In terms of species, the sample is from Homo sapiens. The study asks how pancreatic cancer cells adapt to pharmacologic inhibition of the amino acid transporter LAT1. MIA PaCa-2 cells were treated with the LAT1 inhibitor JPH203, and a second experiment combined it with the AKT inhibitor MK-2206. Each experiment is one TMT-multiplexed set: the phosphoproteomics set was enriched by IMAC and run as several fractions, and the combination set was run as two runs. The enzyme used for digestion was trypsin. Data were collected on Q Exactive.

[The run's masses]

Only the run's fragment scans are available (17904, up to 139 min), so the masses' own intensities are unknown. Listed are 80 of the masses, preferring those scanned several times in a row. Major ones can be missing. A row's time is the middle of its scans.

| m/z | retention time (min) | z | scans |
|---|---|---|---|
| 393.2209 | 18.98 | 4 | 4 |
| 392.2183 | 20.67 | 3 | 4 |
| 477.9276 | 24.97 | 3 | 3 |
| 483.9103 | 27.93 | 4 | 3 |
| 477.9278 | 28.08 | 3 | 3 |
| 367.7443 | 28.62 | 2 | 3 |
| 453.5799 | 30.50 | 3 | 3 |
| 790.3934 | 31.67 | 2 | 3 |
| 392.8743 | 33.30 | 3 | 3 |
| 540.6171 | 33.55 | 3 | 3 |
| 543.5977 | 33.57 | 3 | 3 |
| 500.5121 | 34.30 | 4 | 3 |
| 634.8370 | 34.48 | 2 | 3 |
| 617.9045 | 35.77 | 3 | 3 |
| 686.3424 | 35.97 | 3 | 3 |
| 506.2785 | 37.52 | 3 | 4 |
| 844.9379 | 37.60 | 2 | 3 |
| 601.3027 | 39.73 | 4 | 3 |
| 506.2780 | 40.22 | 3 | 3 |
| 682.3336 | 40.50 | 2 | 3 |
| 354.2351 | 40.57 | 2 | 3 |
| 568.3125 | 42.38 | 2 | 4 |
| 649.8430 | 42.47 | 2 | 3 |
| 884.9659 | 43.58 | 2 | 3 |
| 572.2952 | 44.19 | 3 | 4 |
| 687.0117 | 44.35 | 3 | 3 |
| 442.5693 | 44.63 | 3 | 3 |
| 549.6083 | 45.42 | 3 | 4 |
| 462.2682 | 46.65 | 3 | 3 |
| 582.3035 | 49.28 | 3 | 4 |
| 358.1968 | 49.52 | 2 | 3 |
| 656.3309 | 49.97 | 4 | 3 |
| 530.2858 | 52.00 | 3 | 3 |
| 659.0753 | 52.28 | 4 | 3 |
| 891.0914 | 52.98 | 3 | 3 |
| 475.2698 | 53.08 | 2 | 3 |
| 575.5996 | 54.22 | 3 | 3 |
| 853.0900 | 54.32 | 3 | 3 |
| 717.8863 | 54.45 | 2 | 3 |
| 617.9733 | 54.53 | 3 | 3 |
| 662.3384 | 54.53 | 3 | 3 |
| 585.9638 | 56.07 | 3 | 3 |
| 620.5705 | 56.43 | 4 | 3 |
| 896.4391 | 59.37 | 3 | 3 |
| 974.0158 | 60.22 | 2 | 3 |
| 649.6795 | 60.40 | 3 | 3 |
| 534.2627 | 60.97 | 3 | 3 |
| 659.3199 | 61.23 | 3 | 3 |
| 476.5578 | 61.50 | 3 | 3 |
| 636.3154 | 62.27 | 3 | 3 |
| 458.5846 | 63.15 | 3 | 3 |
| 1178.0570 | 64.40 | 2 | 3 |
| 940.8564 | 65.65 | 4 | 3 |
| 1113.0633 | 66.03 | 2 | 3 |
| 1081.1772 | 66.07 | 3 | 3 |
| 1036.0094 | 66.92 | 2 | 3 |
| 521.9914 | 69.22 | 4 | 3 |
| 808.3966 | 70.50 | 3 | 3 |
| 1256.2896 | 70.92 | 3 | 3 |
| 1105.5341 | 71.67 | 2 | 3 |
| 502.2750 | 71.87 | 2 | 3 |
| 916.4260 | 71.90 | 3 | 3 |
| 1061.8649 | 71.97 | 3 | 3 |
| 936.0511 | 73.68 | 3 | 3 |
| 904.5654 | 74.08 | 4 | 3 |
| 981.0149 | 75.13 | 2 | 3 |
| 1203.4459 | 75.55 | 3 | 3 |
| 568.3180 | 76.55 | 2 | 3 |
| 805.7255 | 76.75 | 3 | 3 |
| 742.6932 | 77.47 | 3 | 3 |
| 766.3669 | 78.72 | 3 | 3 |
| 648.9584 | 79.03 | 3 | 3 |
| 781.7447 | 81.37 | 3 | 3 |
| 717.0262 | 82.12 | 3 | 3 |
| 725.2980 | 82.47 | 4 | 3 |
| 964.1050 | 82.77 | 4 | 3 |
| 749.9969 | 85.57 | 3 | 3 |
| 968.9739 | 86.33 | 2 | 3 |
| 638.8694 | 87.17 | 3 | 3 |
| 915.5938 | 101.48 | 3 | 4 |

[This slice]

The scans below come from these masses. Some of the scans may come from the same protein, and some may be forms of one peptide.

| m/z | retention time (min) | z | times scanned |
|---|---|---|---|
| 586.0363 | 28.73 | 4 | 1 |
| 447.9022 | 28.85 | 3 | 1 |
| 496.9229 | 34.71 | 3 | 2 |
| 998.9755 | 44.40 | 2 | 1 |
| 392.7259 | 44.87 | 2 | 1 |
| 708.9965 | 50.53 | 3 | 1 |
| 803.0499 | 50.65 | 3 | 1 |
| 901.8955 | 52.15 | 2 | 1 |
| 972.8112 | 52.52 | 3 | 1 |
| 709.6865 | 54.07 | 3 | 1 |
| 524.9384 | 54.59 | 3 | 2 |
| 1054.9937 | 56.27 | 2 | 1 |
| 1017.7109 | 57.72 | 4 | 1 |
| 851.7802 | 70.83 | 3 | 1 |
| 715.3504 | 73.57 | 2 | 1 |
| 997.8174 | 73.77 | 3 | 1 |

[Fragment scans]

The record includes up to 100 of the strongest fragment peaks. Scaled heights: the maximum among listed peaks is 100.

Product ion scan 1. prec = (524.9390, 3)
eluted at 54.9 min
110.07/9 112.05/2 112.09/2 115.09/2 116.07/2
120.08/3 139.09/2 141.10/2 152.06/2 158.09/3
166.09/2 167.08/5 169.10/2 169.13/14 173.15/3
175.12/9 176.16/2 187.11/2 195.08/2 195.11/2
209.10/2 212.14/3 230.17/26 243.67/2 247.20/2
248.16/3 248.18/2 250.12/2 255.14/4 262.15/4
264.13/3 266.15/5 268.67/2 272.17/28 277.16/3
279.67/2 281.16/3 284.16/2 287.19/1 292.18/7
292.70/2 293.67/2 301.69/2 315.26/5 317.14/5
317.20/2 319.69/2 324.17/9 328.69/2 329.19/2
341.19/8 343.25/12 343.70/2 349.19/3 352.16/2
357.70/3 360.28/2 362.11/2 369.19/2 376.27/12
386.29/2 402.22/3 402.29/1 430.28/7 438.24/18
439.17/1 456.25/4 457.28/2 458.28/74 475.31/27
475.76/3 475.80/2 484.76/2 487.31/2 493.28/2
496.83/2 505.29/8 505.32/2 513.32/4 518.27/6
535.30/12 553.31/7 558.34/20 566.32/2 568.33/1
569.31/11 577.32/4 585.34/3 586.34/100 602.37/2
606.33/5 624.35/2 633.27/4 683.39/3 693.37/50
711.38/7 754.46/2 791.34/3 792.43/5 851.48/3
Peptide call: [TMT6plex]-LDQPVSAPPS[Phospho]PR
Certainty: probable
From: Coiled-coil domain-containing protein 6 (CCDC6, Q16204)
Assigned peaks:
b3+ 586.34
b2+ 458.28
y7-H3PO4+ 693.37
y2+ 272.17
tag ion 230.17
a3+ 558.34
y4-H3PO4+ 438.24
y5-H3PO4+ 535.30
b1+ 343.25
b3-NH3+ 569.31
y1+ 175.12
y3-H3PO4+ 341.19
a2+ 430.28
APP internal 266.15
y6-H3PO4+ 606.33
y5++ 317.14
a1+ 315.26
y8-H3PO4+ 792.43
y2-NH3+ 255.14
y5+ 633.27
b6-H2O+ 851.48
y1-NH3+ 158.09
y7+ 791.34
b4+ 683.39
immonium R-NH3 112.09
PP internal 195.11
PPS[Phospho] internal 362.11
VS internal 187.11
PVS internal 284.16
AP internal 169.10
AP-CO internal 141.10
y3+ 439.17
b3-H2O+ 568.33

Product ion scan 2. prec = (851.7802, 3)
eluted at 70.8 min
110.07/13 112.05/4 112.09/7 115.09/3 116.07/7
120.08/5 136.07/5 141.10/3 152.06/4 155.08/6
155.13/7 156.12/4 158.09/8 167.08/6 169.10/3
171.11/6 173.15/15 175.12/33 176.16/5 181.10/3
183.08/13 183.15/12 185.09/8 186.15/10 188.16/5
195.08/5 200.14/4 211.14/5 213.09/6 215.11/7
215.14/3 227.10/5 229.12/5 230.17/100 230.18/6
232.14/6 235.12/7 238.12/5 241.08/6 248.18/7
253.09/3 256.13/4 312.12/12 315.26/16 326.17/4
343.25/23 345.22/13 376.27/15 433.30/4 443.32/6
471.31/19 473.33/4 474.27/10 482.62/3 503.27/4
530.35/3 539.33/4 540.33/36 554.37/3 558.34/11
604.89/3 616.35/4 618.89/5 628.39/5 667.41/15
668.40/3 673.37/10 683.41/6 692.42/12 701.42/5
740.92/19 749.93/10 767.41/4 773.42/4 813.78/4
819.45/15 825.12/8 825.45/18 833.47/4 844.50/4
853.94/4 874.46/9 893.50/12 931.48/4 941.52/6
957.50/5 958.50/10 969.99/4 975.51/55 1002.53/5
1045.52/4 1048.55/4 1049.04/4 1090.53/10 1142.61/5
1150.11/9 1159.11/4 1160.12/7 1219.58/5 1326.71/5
Peptide call: [TMT6plex]-LQS[Phospho]PIK[TMT6plex]EENTTAVEEIGR picked at isotope +1
Certainty: confident
From: MAP3K12-binding inhibitory protein 1 (MBIP, Q9NS73)
Assigned peaks:
tag ion 230.17
y9+ 975.51
b3-H3PO4+ 540.33
y1+ 175.12
b1+ 343.25
b2+ 471.31
a1+ 315.26
y3+ 345.22
y4+ 474.27
y9-H2O+ isotope 958.50
y8+ 874.46
y1-NH3+ 158.09
y2-NH3+ 215.11
immonium R-NH3 112.09
b8-H3PO4++ 683.41
a2+ 443.32
y2+ 232.14
b7-H3PO4++ 618.89
y9-H2O+ 957.50
K[TMT6plex]EE internal 616.35
b6-H3PO4++ 554.37

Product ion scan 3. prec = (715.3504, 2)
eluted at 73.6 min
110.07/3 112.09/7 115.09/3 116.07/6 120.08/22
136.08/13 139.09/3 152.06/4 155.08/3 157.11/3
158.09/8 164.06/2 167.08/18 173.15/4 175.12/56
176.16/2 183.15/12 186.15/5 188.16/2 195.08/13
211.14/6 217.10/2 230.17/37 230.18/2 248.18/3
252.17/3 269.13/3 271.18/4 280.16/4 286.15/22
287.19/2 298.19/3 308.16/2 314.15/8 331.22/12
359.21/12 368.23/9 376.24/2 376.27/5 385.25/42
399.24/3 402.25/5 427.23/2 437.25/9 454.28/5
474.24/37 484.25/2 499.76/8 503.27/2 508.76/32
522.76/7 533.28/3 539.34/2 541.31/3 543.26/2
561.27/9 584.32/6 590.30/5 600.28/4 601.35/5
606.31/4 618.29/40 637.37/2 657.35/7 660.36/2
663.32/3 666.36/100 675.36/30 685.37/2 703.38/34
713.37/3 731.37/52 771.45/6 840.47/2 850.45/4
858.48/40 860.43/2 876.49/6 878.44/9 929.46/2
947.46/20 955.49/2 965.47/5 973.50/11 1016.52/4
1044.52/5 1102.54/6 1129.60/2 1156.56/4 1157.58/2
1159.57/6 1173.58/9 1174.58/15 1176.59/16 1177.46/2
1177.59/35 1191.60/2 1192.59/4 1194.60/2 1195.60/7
Peptide call: [TMT6plex]-EDSGLFS[Phospho]PIR
Certainty: confident
From: A-kinase anchor protein 11 (AKAP11, Q9UKA4)
Assigned peaks:
precursor-H3PO4++ 666.36
y1+ 175.12
b5+ 731.37
y3+ 385.25
b4+ 618.29
y8-H3PO4+ 858.48
b2+ 474.24
tag ion 230.17
a5+ 703.38
immonium F 120.08
b7-H3PO4+ 947.46
b1+ 359.21
PI-CO internal 183.15
a1+ 331.22
y9-H3PO4+ 973.50
b6+ 878.44
y3-NH3+ 368.23
b3+ 561.27
y1-NH3+ 158.09
immonium R-NH3 112.09
PI internal 211.14
y7-H3PO4+ 771.45
b8-H3PO4+ 1044.52
a4+ 590.30
y5-H3PO4+ 601.35
y4-H3PO4+ 454.28
b4-H2O+ 600.28
y2-NH3+ 271.18
a6+ 850.45
b5-H2O+ 713.37
a3+ 533.28
y1-H2O+ 157.11
b6-H2O+ 860.43
b3-H2O+ 543.26

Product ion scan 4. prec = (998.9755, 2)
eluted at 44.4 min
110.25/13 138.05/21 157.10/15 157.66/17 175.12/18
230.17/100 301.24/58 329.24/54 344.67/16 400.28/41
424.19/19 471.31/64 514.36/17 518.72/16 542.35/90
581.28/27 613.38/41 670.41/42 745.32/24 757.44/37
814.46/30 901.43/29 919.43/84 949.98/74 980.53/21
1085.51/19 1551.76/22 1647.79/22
Peptide call: [TMT6plex]-VAAAAGSGPS[Phospho]PPGSPGHDR
Certainty: likely
Next best: [TMT6plex]-VAAAAGSGPSPPGS[Phospho]PGHDR (unlikely)
The peaks do not settle the modification site.
From: Phosphatidylinositol 4-kinase type 2-alpha (PI4K2A, Q9BTU6)
Assigned peaks, assuming the first:
tag ion 230.17
b4+ 542.35
y9+ 919.43
precursor-H3PO4++ 949.98
b3+ 471.31
a1+ 301.24
b1+ 329.24
b6+ 670.41
b2+ 400.28
b5+ 613.38
b7+ 757.44
b8+ 814.46
y9-H2O+ 901.43
y5+ 581.28
b10-H3PO4+ 980.53
y11-H3PO4+ 1085.51
y1+ 175.12
a4+ 514.36

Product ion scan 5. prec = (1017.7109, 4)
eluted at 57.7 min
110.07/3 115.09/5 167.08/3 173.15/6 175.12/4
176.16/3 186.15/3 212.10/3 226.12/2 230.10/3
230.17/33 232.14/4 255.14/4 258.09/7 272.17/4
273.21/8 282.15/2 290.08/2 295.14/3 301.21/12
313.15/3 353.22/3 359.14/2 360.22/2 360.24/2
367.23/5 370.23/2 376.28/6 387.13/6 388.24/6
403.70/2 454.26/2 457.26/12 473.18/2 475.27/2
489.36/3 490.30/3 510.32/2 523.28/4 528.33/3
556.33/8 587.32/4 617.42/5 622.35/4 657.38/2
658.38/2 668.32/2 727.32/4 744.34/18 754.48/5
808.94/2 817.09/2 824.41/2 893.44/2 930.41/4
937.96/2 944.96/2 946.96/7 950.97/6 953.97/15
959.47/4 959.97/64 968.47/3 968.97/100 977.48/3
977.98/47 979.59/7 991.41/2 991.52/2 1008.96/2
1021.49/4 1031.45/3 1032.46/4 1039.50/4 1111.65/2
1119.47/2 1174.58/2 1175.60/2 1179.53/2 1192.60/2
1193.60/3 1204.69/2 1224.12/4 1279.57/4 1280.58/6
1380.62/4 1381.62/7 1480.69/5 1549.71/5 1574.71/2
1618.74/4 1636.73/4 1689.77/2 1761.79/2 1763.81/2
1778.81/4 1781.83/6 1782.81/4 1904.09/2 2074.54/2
Peptide call: [TMT6plex]-HSS[Phospho]VSDSQPC[Carbamidomethyl]EPPSVGTEYSQGAS[Phospho]PQPQHQLK[TMT6plex]
Certainty: unlikely
Next best: [TMT6plex]-HSSVS[Phospho]DSQPC[Carbamidomethyl]EPPSVGTEYSQGAS[Phospho]PQPQHQLK[TMT6plex] (unlikely); [TMT6plex]-HSS[Phospho]VSDSQPC[Carbamidomethyl]EPPSVGTEYS[Phospho]QGASPQPQHQLK[TMT6plex] (unlikely); [TMT6plex]-HSSVS[Phospho]DSQPC[Carbamidomethyl]EPPSVGTEYS[Phospho]QGASPQPQHQLK[TMT6plex] (unlikely)
The peaks do not settle the modification site.
From: Homeobox protein cut-like 1 (CUX1, P39880), if the peptide is right
Assigned peaks, assuming the first:
tag ion 230.17
y6+ 979.59
y1+ 376.28
b1+ 367.23
y3+ 617.42
y4+ 754.48
b4-H3PO4+ 622.35
b8-H3PO4+ 1039.50
b3-H3PO4+ 523.28
y21-H3PO4++ 1224.12
y2+ 489.36
immonium H 110.07
y6++ 490.30
b8-H2O+ 1119.47
y8+ 1204.69
y20-H3PO4++ 1175.60
y13-H3PO4++ 808.94
b2+ 454.26
b6-H3PO4+ 824.41
b7-H2O+ 991.41

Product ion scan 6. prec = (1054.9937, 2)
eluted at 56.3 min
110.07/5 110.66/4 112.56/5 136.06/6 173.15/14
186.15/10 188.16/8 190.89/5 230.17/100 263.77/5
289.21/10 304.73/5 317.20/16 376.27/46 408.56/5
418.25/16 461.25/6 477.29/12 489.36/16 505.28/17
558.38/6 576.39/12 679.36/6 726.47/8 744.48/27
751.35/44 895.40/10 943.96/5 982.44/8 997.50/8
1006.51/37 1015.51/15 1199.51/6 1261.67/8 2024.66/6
Peptide call: [TMT6plex]-STSMDSGSSES[Phospho]PASLK[TMT6plex]
Certainty: likely
Next best: [TMT6plex]-STSMDSGSS[Phospho]ESPASLK[TMT6plex] (unlikely)
The peaks do not settle the modification site.
From: Intersectin-1 (ITSN1, Q15811)
Assigned peaks, assuming the first:
tag ion 230.17
y1+ 376.27
b5+ 751.35
y5+ 744.48
b3+ 505.28
b1+ 317.20
y2+ 489.36
b2+ 418.25
y3+ 576.39
a3+ 477.29
b7+ 895.40
a1+ 289.21
y5-H2O+ 726.47
b8+ 982.44
y3-H2O+ 558.38

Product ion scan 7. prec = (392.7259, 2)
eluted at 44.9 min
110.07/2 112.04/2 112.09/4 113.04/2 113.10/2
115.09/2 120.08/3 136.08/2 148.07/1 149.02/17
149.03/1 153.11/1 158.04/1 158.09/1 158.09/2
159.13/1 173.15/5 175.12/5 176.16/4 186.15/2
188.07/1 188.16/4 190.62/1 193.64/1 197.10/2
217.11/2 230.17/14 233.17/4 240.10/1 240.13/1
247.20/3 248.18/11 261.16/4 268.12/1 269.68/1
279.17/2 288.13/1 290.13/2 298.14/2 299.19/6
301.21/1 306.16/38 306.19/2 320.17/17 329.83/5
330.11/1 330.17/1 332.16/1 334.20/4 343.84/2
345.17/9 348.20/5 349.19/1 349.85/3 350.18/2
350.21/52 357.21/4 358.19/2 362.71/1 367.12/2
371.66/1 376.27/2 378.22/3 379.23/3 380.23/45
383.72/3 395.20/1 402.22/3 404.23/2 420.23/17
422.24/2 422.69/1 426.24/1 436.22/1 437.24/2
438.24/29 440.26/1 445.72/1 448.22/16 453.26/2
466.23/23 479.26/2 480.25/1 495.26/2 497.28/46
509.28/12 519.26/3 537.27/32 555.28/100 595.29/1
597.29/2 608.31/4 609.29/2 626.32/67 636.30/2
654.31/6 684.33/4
Peptide call: unassigned

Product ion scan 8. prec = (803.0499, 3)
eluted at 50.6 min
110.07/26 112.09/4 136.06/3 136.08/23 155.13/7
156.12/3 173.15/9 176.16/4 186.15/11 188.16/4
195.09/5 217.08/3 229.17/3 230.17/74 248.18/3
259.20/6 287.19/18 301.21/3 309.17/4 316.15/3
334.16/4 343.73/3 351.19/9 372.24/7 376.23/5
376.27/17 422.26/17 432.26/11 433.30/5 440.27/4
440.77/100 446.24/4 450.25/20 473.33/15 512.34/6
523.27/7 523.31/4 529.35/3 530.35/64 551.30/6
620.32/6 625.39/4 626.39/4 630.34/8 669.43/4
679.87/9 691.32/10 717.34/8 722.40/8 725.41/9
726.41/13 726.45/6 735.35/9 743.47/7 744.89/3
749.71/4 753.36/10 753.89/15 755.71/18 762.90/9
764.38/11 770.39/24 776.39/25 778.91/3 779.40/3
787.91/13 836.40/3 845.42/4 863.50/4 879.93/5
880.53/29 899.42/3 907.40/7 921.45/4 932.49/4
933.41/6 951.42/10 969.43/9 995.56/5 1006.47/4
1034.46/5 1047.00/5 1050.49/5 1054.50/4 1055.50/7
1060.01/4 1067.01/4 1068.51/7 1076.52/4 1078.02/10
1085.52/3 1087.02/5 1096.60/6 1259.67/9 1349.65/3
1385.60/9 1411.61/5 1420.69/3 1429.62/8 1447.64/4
Peptide call: [TMT6plex]-GYTSDS[Phospho]EVYTDHGRPGK[TMT6plex]
Certainty: possible
Next best: [TMT6plex]-GYTS[Phospho]DSEVYTDHGRPGK[TMT6plex] (possible)
The peaks do not settle the modification site.
From: Golgi-specific brefeldin A-resistance guanine nucleotide exchange factor 1 (GBF1, Q92538)
Assigned peaks, assuming the first:
y6++ 440.77
tag ion 230.17
y3+ 530.35
y6+ 880.53
immonium H 110.07
precursor-H3PO4+++ 770.39
immonium Y 136.08
b2+ 450.25
b1+ 287.19
a2+ 422.26
y1+ 376.27
y6-NH3++ 432.26
b5+ 753.36
b7-H3PO4+ 951.42
y10++ 679.87
b5-H2O+ 735.35
HGR internal 351.19
y9+ 1259.67
y9++ 630.34
b11-H3PO4+ 1429.62
y5++ 372.24
y5+ 743.47
y8+ 1096.60
y5-NH3+ 726.45
b3+ 551.30
a1+ 259.20
y3-H2O+ 512.34
b4-H2O+ 620.32
HG internal 195.09
y2+ 433.30
b8-H3PO4+ 1050.49
y14-H3PO4++ 879.93
y7+ 995.56
a3+ 523.31
y4-NH3+ 669.43
immonium R-NH3 112.09
y6-NH3+ 863.50
y12-H3PO4++ isotope 779.40
y4++ 343.73
y12-H3PO4++ 778.91
TD internal 217.08

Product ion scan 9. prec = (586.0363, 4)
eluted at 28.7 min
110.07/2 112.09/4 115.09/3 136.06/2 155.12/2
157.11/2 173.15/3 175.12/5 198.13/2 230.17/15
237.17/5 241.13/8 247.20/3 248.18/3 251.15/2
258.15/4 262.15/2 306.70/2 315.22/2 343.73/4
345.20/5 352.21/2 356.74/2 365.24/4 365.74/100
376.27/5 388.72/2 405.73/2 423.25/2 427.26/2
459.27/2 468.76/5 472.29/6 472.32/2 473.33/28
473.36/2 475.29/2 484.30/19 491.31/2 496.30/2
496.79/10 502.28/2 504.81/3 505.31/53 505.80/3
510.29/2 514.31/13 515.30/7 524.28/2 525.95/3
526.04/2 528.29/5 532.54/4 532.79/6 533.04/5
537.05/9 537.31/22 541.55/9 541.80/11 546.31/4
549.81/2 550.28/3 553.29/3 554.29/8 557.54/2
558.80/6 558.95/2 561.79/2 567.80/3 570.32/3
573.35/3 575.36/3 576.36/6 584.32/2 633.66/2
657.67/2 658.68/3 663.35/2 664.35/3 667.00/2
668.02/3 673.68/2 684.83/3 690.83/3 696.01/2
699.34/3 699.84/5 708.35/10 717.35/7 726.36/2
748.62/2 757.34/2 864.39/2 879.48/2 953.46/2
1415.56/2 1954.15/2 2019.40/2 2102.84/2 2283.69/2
Peptide call: [TMT6plex]-DRS[Phospho]PHRSS[Phospho]PSDTRPK[TMT6plex]
Certainty: likely
Next best: [TMT6plex]-DRSPHRS[Phospho]S[Phospho]PSDTRPK[TMT6plex] (unlikely); [TMT6plex]-DRS[Phospho]PHRSSPS[Phospho]DTRPK[TMT6plex] (unlikely)
The peaks do not settle the modification site.
From: PHD finger protein 6 (PHF6, Q8IWS0)
Assigned peaks, assuming the first:
y4++ 365.74
y2+ 473.33
tag ion 230.17
y7++ 515.30
b1+ 345.20
y2++ 237.17
y1+ 376.27
immonium R-NH3 112.09
b3-H3PO4+ 570.32
y4-H2O++ 356.74
y3++ 315.22
y8-H3PO4++ 549.81
b11-H3PO4++ 757.34
b7-H3PO4++ 524.28
immonium H 110.07
b2++ 251.15
y5++ 423.25
y3-NH3++ 306.70

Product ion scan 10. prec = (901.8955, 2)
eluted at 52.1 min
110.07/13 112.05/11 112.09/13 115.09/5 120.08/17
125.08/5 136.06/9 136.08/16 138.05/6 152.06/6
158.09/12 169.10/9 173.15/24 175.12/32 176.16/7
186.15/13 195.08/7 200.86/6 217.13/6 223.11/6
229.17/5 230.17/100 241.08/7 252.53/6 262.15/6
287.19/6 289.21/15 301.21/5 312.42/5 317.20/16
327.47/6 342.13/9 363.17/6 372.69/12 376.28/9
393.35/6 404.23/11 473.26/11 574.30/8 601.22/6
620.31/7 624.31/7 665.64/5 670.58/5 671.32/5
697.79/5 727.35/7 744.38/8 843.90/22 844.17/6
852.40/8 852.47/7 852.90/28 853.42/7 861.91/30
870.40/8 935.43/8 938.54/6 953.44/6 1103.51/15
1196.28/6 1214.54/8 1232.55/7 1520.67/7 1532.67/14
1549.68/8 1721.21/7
Peptide call: [TMT6plex]-SSS[Phospho]ESYTQSFQSR
Certainty: probable
Next best: [TMT6plex]-SSSES[Phospho]YTQSFQSR (unlikely)
The peaks do not settle the modification site.
From: Phosphatidylinositol 4-kinase type 2-alpha (PI4K2A, Q9BTU6)
Assigned peaks, assuming the first:
tag ion 230.17
y1+ 175.12
precursor-H3PO4++ 852.90
immonium F 120.08
b1+ 317.20
immonium Y 136.08
a1+ 289.21
y9+ 1103.51
immonium R-NH3 112.09
y1-NH3+ 158.09
b3-H3PO4+ 473.26
b2+ 404.23
b6-H3PO4+ 852.40
y10-H2O+ 1214.54
y10+ 1232.55
y7+ 853.42
y5+ 624.31
y2+ 262.15
b7-H3PO4+ 953.44
QSF internal 363.17

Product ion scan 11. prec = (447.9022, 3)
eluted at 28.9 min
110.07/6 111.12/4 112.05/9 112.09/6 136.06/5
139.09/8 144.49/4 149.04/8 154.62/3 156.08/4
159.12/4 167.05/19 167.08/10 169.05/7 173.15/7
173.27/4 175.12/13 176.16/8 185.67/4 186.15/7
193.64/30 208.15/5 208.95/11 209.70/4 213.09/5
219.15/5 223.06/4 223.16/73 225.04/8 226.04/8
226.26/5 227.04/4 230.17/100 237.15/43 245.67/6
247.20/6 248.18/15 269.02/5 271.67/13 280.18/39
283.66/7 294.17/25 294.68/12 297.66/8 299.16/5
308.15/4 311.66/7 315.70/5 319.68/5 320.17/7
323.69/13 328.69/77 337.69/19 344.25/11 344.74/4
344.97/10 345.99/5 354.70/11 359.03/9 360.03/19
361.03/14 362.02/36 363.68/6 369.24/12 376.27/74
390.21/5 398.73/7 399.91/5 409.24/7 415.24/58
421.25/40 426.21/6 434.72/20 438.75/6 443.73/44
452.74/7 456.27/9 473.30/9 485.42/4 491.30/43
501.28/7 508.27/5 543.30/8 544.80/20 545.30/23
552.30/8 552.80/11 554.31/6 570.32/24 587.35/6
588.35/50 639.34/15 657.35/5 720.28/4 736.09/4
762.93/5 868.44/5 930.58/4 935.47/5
Peptide call: [TMT6plex]-RSNS[Phospho]PDK[TMT6plex]
Certainty: confident
From: Coiled-coil domain-containing protein 6 (CCDC6, Q16204)
Assigned peaks:
tag ion 230.17
b4-H3PO4++ 328.69
y1+ 376.27
precursor-H3PO4+++ 415.24
y3+ 588.35
b2++ 237.15
y2+ 491.30
b1++ 193.64
b3++ 294.17
b3-NH3+ 570.32
b6-H3PO4++ 434.72
y3++ 294.68
b2+ 473.30
b2-NH3+ 456.27
immonium R-NH3 112.09
b3+ 587.35
b6-H3PO4+ 868.44

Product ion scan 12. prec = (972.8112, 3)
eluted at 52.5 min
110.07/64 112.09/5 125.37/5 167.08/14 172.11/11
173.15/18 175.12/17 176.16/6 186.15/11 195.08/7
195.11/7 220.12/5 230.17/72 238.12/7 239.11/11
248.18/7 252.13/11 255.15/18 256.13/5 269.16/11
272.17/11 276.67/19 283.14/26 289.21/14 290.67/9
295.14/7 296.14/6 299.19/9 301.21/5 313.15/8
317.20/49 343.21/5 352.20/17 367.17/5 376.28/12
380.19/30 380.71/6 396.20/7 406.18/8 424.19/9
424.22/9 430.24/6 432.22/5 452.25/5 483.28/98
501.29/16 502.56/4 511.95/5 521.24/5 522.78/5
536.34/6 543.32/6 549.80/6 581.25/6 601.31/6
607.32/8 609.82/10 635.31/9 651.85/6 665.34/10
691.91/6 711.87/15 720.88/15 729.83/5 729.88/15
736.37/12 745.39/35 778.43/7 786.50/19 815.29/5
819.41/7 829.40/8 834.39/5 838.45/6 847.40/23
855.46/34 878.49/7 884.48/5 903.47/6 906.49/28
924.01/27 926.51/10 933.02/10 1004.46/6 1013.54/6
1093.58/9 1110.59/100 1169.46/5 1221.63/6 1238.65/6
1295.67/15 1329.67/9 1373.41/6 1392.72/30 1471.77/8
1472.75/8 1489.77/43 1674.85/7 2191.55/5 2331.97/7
Peptide call: [TMT6plex]-SPS[Phospho]PPTQHTGQPPGQPSAPSQLSAPR
Certainty: probable
Next best: [TMT6plex]-SPSPPT[Phospho]QHTGQPPGQPSAPSQLSAPR (unlikely)
The peaks do not settle the modification site.
From: Rho GTPase-activating protein 17 (ARHGAP17, Q68EM7)
Assigned peaks, assuming the first:
y11+ 1110.59
b3-H3PO4+ 483.28
tag ion 230.17
immonium H 110.07
b1+ 317.20
y15+ 1489.77
y15++ 745.39
y8+ 855.46
GQPP internal 380.19
y14+ 1392.72
b7-H3PO4+ 906.49
GQP internal 283.14
y2-NH3+ 255.15
y1+ 175.12
y13+ 1295.67
a1+ 289.21
HT internal 239.11
y2+ 272.17
PPG internal 252.13
y3++ 172.11
y9+ 926.51
b11-H3PO4++ 665.34
PPTQ internal 424.22
QHTG internal 424.19
b11-H3PO4+ 1329.67
y15-H2O+ 1471.77
y15-NH3+ 1472.75
QPS internal 313.15
b6-H3PO4+ 778.43
PP internal 195.11
PSA-H2O internal 238.12
y17+ 1674.85
QPS-H2O internal 295.14
y10+ 1013.54
b16-H3PO4++ 903.47
b3+ 581.25
HTG internal 296.14
b10-H3PO4++ 601.31
y5+ 543.32
b7+ 1004.46
y12+ 1238.65
y8-NH3+ 838.45
y4+ 430.24
PSA internal 256.13
y3+ 343.21
immonium R-NH3 112.09
TQH internal 367.17

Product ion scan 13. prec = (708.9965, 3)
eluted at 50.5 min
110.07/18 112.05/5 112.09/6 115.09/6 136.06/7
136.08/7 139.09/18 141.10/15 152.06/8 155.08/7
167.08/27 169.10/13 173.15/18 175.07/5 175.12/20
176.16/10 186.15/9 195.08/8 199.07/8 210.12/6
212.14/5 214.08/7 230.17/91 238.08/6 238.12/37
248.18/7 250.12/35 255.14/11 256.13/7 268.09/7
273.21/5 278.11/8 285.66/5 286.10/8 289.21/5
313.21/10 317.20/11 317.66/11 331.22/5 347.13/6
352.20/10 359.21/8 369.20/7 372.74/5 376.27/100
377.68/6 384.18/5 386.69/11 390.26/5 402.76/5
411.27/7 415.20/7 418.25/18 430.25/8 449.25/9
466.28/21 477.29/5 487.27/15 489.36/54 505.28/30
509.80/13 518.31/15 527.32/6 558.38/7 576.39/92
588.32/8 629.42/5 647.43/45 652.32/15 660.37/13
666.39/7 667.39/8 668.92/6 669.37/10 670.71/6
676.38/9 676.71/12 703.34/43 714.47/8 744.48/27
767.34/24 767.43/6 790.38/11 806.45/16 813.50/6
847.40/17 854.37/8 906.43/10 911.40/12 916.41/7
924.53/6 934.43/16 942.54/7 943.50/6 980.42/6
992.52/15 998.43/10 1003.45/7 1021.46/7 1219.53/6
Peptide call: [TMT6plex]-STSM[Oxidation]DSGSSES[Phospho]PASLK[TMT6plex]
Certainty: probable
Next best: [TMT6plex]-STSM[Oxidation]DSGSS[Phospho]ESPASLK[TMT6plex] (unlikely)
The peaks do not settle the modification site.
From: Intersectin-1 (ITSN1, Q15811)
Assigned peaks, assuming the first:
y1+ 376.27
y3+ 576.39
tag ion 230.17
y2+ 489.36
y4+ 647.43
b5-CH4SO+ 703.34
PAS-H2O internal 238.12
b3+ 505.28
y5+ 744.48
b5+ 767.34
b2+ 418.25
b7-CH4SO+ 847.40
b8-CH4SO+ 934.43
b4+ 652.32
b3-H2O+ 487.27
b7+ 911.40
b1+ 317.20
b6-CH4SO+ 790.38
b8+ 998.43
b6+ 854.37
b4-CH4SO+ 588.32
y3-H2O+ 558.38
PAS internal 256.13
y7-H3PO4+ 942.54
b9-CH4SO+ 1021.46
b8-H2O+ 980.42
y6-H3PO4+ 813.50
a3+ 477.29
y5++ 372.74
y4-H2O+ 629.42
a2+ 390.26
a1+ 289.21

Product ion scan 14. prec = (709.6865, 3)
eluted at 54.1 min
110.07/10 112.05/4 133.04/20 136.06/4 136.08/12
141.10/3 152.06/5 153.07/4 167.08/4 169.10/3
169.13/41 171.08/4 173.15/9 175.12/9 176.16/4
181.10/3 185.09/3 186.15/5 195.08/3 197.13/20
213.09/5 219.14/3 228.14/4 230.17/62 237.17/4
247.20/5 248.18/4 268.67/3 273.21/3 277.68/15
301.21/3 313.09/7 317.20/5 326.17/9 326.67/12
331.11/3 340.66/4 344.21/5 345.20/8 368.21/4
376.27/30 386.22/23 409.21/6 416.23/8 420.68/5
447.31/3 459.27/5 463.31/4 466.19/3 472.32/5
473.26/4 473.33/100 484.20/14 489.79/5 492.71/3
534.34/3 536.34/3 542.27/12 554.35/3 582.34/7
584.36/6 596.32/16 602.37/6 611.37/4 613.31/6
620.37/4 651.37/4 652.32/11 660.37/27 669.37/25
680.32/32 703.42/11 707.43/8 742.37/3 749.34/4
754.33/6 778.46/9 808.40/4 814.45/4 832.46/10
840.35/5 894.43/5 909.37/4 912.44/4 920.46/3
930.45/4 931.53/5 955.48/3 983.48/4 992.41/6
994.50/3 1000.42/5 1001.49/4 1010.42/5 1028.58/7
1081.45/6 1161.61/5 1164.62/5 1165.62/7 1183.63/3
Peptide call: [TMT6plex]-SS[Phospho]PVC[Carbamidomethyl]STAPVETEPK[TMT6plex]
Certainty: confident
From: Autophagy-related protein 2 homolog B (ATG2B, Q96BY7)
Assigned peaks:
y2+ 473.33
tag ion 230.17
b4+ 680.32
y1+ 376.27
b2-H3PO4+ 386.22
immonium C(cam) 133.04
b2+ 484.20
y4+ 703.42
a4+ 652.32
y5+ 832.46
PVE internal 326.17
b4-H3PO4+ 582.34
y7+ 1028.58
y3-H2O+ 584.36
y3+ 602.37
b8-H2O+ 1081.45
b7-H2O+ 1010.42
b5+ 840.35
y6+ 931.53
b1+ 317.20
y5-H2O+ 814.45
b7-H3PO4+ 930.45
y2++ 237.17
b6-H2O+ 909.37
b8-H3PO4+ 1001.49
b5-H3PO4+ 742.37
b2-H2O+ 466.19
y9-NH3+ 1183.63

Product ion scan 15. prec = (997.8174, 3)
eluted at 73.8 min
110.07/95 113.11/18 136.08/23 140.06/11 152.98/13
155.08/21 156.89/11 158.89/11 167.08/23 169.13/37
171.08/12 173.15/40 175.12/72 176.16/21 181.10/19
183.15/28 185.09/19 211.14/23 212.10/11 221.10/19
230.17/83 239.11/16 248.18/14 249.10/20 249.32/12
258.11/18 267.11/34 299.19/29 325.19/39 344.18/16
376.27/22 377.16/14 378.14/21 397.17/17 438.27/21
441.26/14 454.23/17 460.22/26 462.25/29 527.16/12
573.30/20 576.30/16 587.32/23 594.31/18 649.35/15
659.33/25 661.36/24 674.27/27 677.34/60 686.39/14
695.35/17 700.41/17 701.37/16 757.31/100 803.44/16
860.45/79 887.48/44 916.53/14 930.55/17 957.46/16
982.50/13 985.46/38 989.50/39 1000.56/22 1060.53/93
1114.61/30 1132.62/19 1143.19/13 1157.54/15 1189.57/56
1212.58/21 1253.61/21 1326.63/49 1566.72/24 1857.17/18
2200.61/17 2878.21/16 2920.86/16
Peptide call: [TMT6plex]-S[Phospho]YNTPLLNPVQEHEAEGAAAGGTSIR
Certainty: confident
From: Proline-rich protein 5 (PRR5, P85299)
Assigned peaks:
b4-H2O+ 757.31
immonium H 110.07
y12+ 1060.53
tag ion 230.17
y10+ 860.45
y1+ 175.12
b4-H3PO4+ 677.34
y13+ 1189.57
y14+ 1326.63
b6-H3PO4+ 887.48
LNP internal 325.19
y11+ 989.50
b6+ 985.46
EH internal 267.11
b8-H3PO4+ 1114.61
b2-H3PO4+ 462.25
PL-CO internal 183.15
b3+ 674.27
y7+ 661.36
PL internal 211.14
immonium Y 136.08
b7-H3PO4+ 1000.56
b8+ 1212.58
PLLN internal 438.27
y6-NH3+ 573.30
EH-H2O internal 249.10
QE internal 258.11
b1+ 397.17
PVQE internal 454.23
EH-CO internal 239.11
y9+ 803.44
b3-H3PO4+ 576.30
b14-H2O++ 957.46
NP internal 212.10

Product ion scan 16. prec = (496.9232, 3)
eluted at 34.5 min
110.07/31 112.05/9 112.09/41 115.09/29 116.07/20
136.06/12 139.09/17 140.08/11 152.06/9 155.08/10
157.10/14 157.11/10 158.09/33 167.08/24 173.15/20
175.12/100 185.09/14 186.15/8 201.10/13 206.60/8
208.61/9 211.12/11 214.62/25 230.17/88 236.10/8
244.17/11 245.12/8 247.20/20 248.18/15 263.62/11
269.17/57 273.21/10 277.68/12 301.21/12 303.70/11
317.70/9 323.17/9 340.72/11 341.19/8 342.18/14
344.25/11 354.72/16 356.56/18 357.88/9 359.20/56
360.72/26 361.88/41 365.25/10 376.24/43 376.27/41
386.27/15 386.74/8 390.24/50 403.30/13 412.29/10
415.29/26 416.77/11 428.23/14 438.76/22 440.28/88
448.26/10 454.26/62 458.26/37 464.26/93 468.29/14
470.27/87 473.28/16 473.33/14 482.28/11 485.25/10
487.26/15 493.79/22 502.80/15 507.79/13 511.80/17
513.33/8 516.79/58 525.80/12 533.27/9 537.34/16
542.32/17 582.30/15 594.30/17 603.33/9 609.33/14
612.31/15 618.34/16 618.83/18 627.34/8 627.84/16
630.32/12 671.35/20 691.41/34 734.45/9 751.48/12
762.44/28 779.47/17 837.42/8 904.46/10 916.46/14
Peptide call: [TMT6plex]-RAPTT[Phospho]ALT[Phospho]LR
Certainty: unlikely
Next best: [TMT6plex]-RAPT[Phospho]T[Phospho]ALTLR (unlikely); [TMT6plex]-RAPT[Phospho]TALT[Phospho]LR (unlikely); [TMT6plex]-PARPS[Phospho]PSPTGGR (unlikely)
From: SH3 and multiple ankyrin repeat domains protein 2 (SHANK2, Q9UPX8), if the peptide is right
Assigned peaks, assuming the first:
y1+ 175.12
precursor-H3PO4+++ 464.26
b2-NH3+ 440.28
tag ion 230.17
b3-NH3++ 269.17
immonium R-NH3 112.09
y1-NH3+ 158.09
b3-NH3+ 537.34
b1+ 386.27
y4+ 582.30
b3++ 277.68
y1-H2O+ 157.11
y7-H3PO4+ 837.42

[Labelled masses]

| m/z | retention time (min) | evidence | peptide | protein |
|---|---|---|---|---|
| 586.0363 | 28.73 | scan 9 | [TMT6plex]-DRS[Phospho]PHRSS[Phospho]PSDTRPK[TMT6plex] (site uncertain) | PHF6 |
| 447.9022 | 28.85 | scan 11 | [TMT6plex]-RSNS[Phospho]PDK[TMT6plex] | CCDC6 |
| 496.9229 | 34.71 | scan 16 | [TMT6plex]-RAPTT[Phospho]ALT[Phospho]LR (only a guess) | SHANK2, if the peptide is right |
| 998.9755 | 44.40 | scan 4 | [TMT6plex]-VAAAAGSGPS[Phospho]PPGSPGHDR (site uncertain) | PI4K2A |
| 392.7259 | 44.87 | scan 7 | unassigned | - |
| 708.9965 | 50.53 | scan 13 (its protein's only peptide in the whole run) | [TMT6plex]-STSM[Oxidation]DSGSSES[Phospho]PASLK[TMT6plex] (site uncertain) | ITSN1 (rests on one peptide) |
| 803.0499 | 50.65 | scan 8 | [TMT6plex]-GYTSDS[Phospho]EVYTDHGRPGK[TMT6plex] (site uncertain) | GBF1 |
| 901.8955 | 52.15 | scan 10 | [TMT6plex]-SSS[Phospho]ESYTQSFQSR (site uncertain) | PI4K2A |
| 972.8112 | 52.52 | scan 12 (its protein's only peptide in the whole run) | [TMT6plex]-SPS[Phospho]PPTQHTGQPPGQPSAPSQLSAPR (site uncertain) | ARHGAP17 (rests on one peptide) |
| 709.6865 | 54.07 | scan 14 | [TMT6plex]-SS[Phospho]PVC[Carbamidomethyl]STAPVETEPK[TMT6plex] | ATG2B |
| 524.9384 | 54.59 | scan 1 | [TMT6plex]-LDQPVSAPPS[Phospho]PR | CCDC6 |
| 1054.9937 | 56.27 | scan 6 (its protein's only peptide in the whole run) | [TMT6plex]-STSMDSGSSES[Phospho]PASLK[TMT6plex] (site uncertain) | ITSN1 (rests on one peptide) |
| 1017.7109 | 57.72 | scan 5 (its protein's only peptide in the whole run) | [TMT6plex]-HSS[Phospho]VSDSQPC[Carbamidomethyl]EPPSVGTEYSQGAS[Phospho]PQPQHQLK[TMT6plex] (only a guess) | CUX1, if the peptide is right (rests on one peptide) |
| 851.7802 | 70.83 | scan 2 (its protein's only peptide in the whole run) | [TMT6plex]-LQS[Phospho]PIK[TMT6plex]EENTTAVEEIGR picked at isotope +1 | MBIP (rests on one peptide) |
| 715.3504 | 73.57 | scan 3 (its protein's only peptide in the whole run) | [TMT6plex]-EDSGLFS[Phospho]PIR | AKAP11 (rests on one peptide) |
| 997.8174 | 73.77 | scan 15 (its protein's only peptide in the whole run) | [TMT6plex]-S[Phospho]YNTPLLNPVQEHEAEGAAAGGTSIR | PRR5 (rests on one peptide) |

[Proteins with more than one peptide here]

- Scans 1 and 11: 2 peptides of Coiled-coil domain-containing protein 6 (CCDC6, Q16204). These scans cover residues 235-246 and 416-422 of its 474 residues.
- Scans 4 and 10: 2 peptides of Phosphatidylinositol 4-kinase type 2-alpha (PI4K2A, Q9BTU6). These scans cover residues 38-56 and 460-472 of its 479 residues.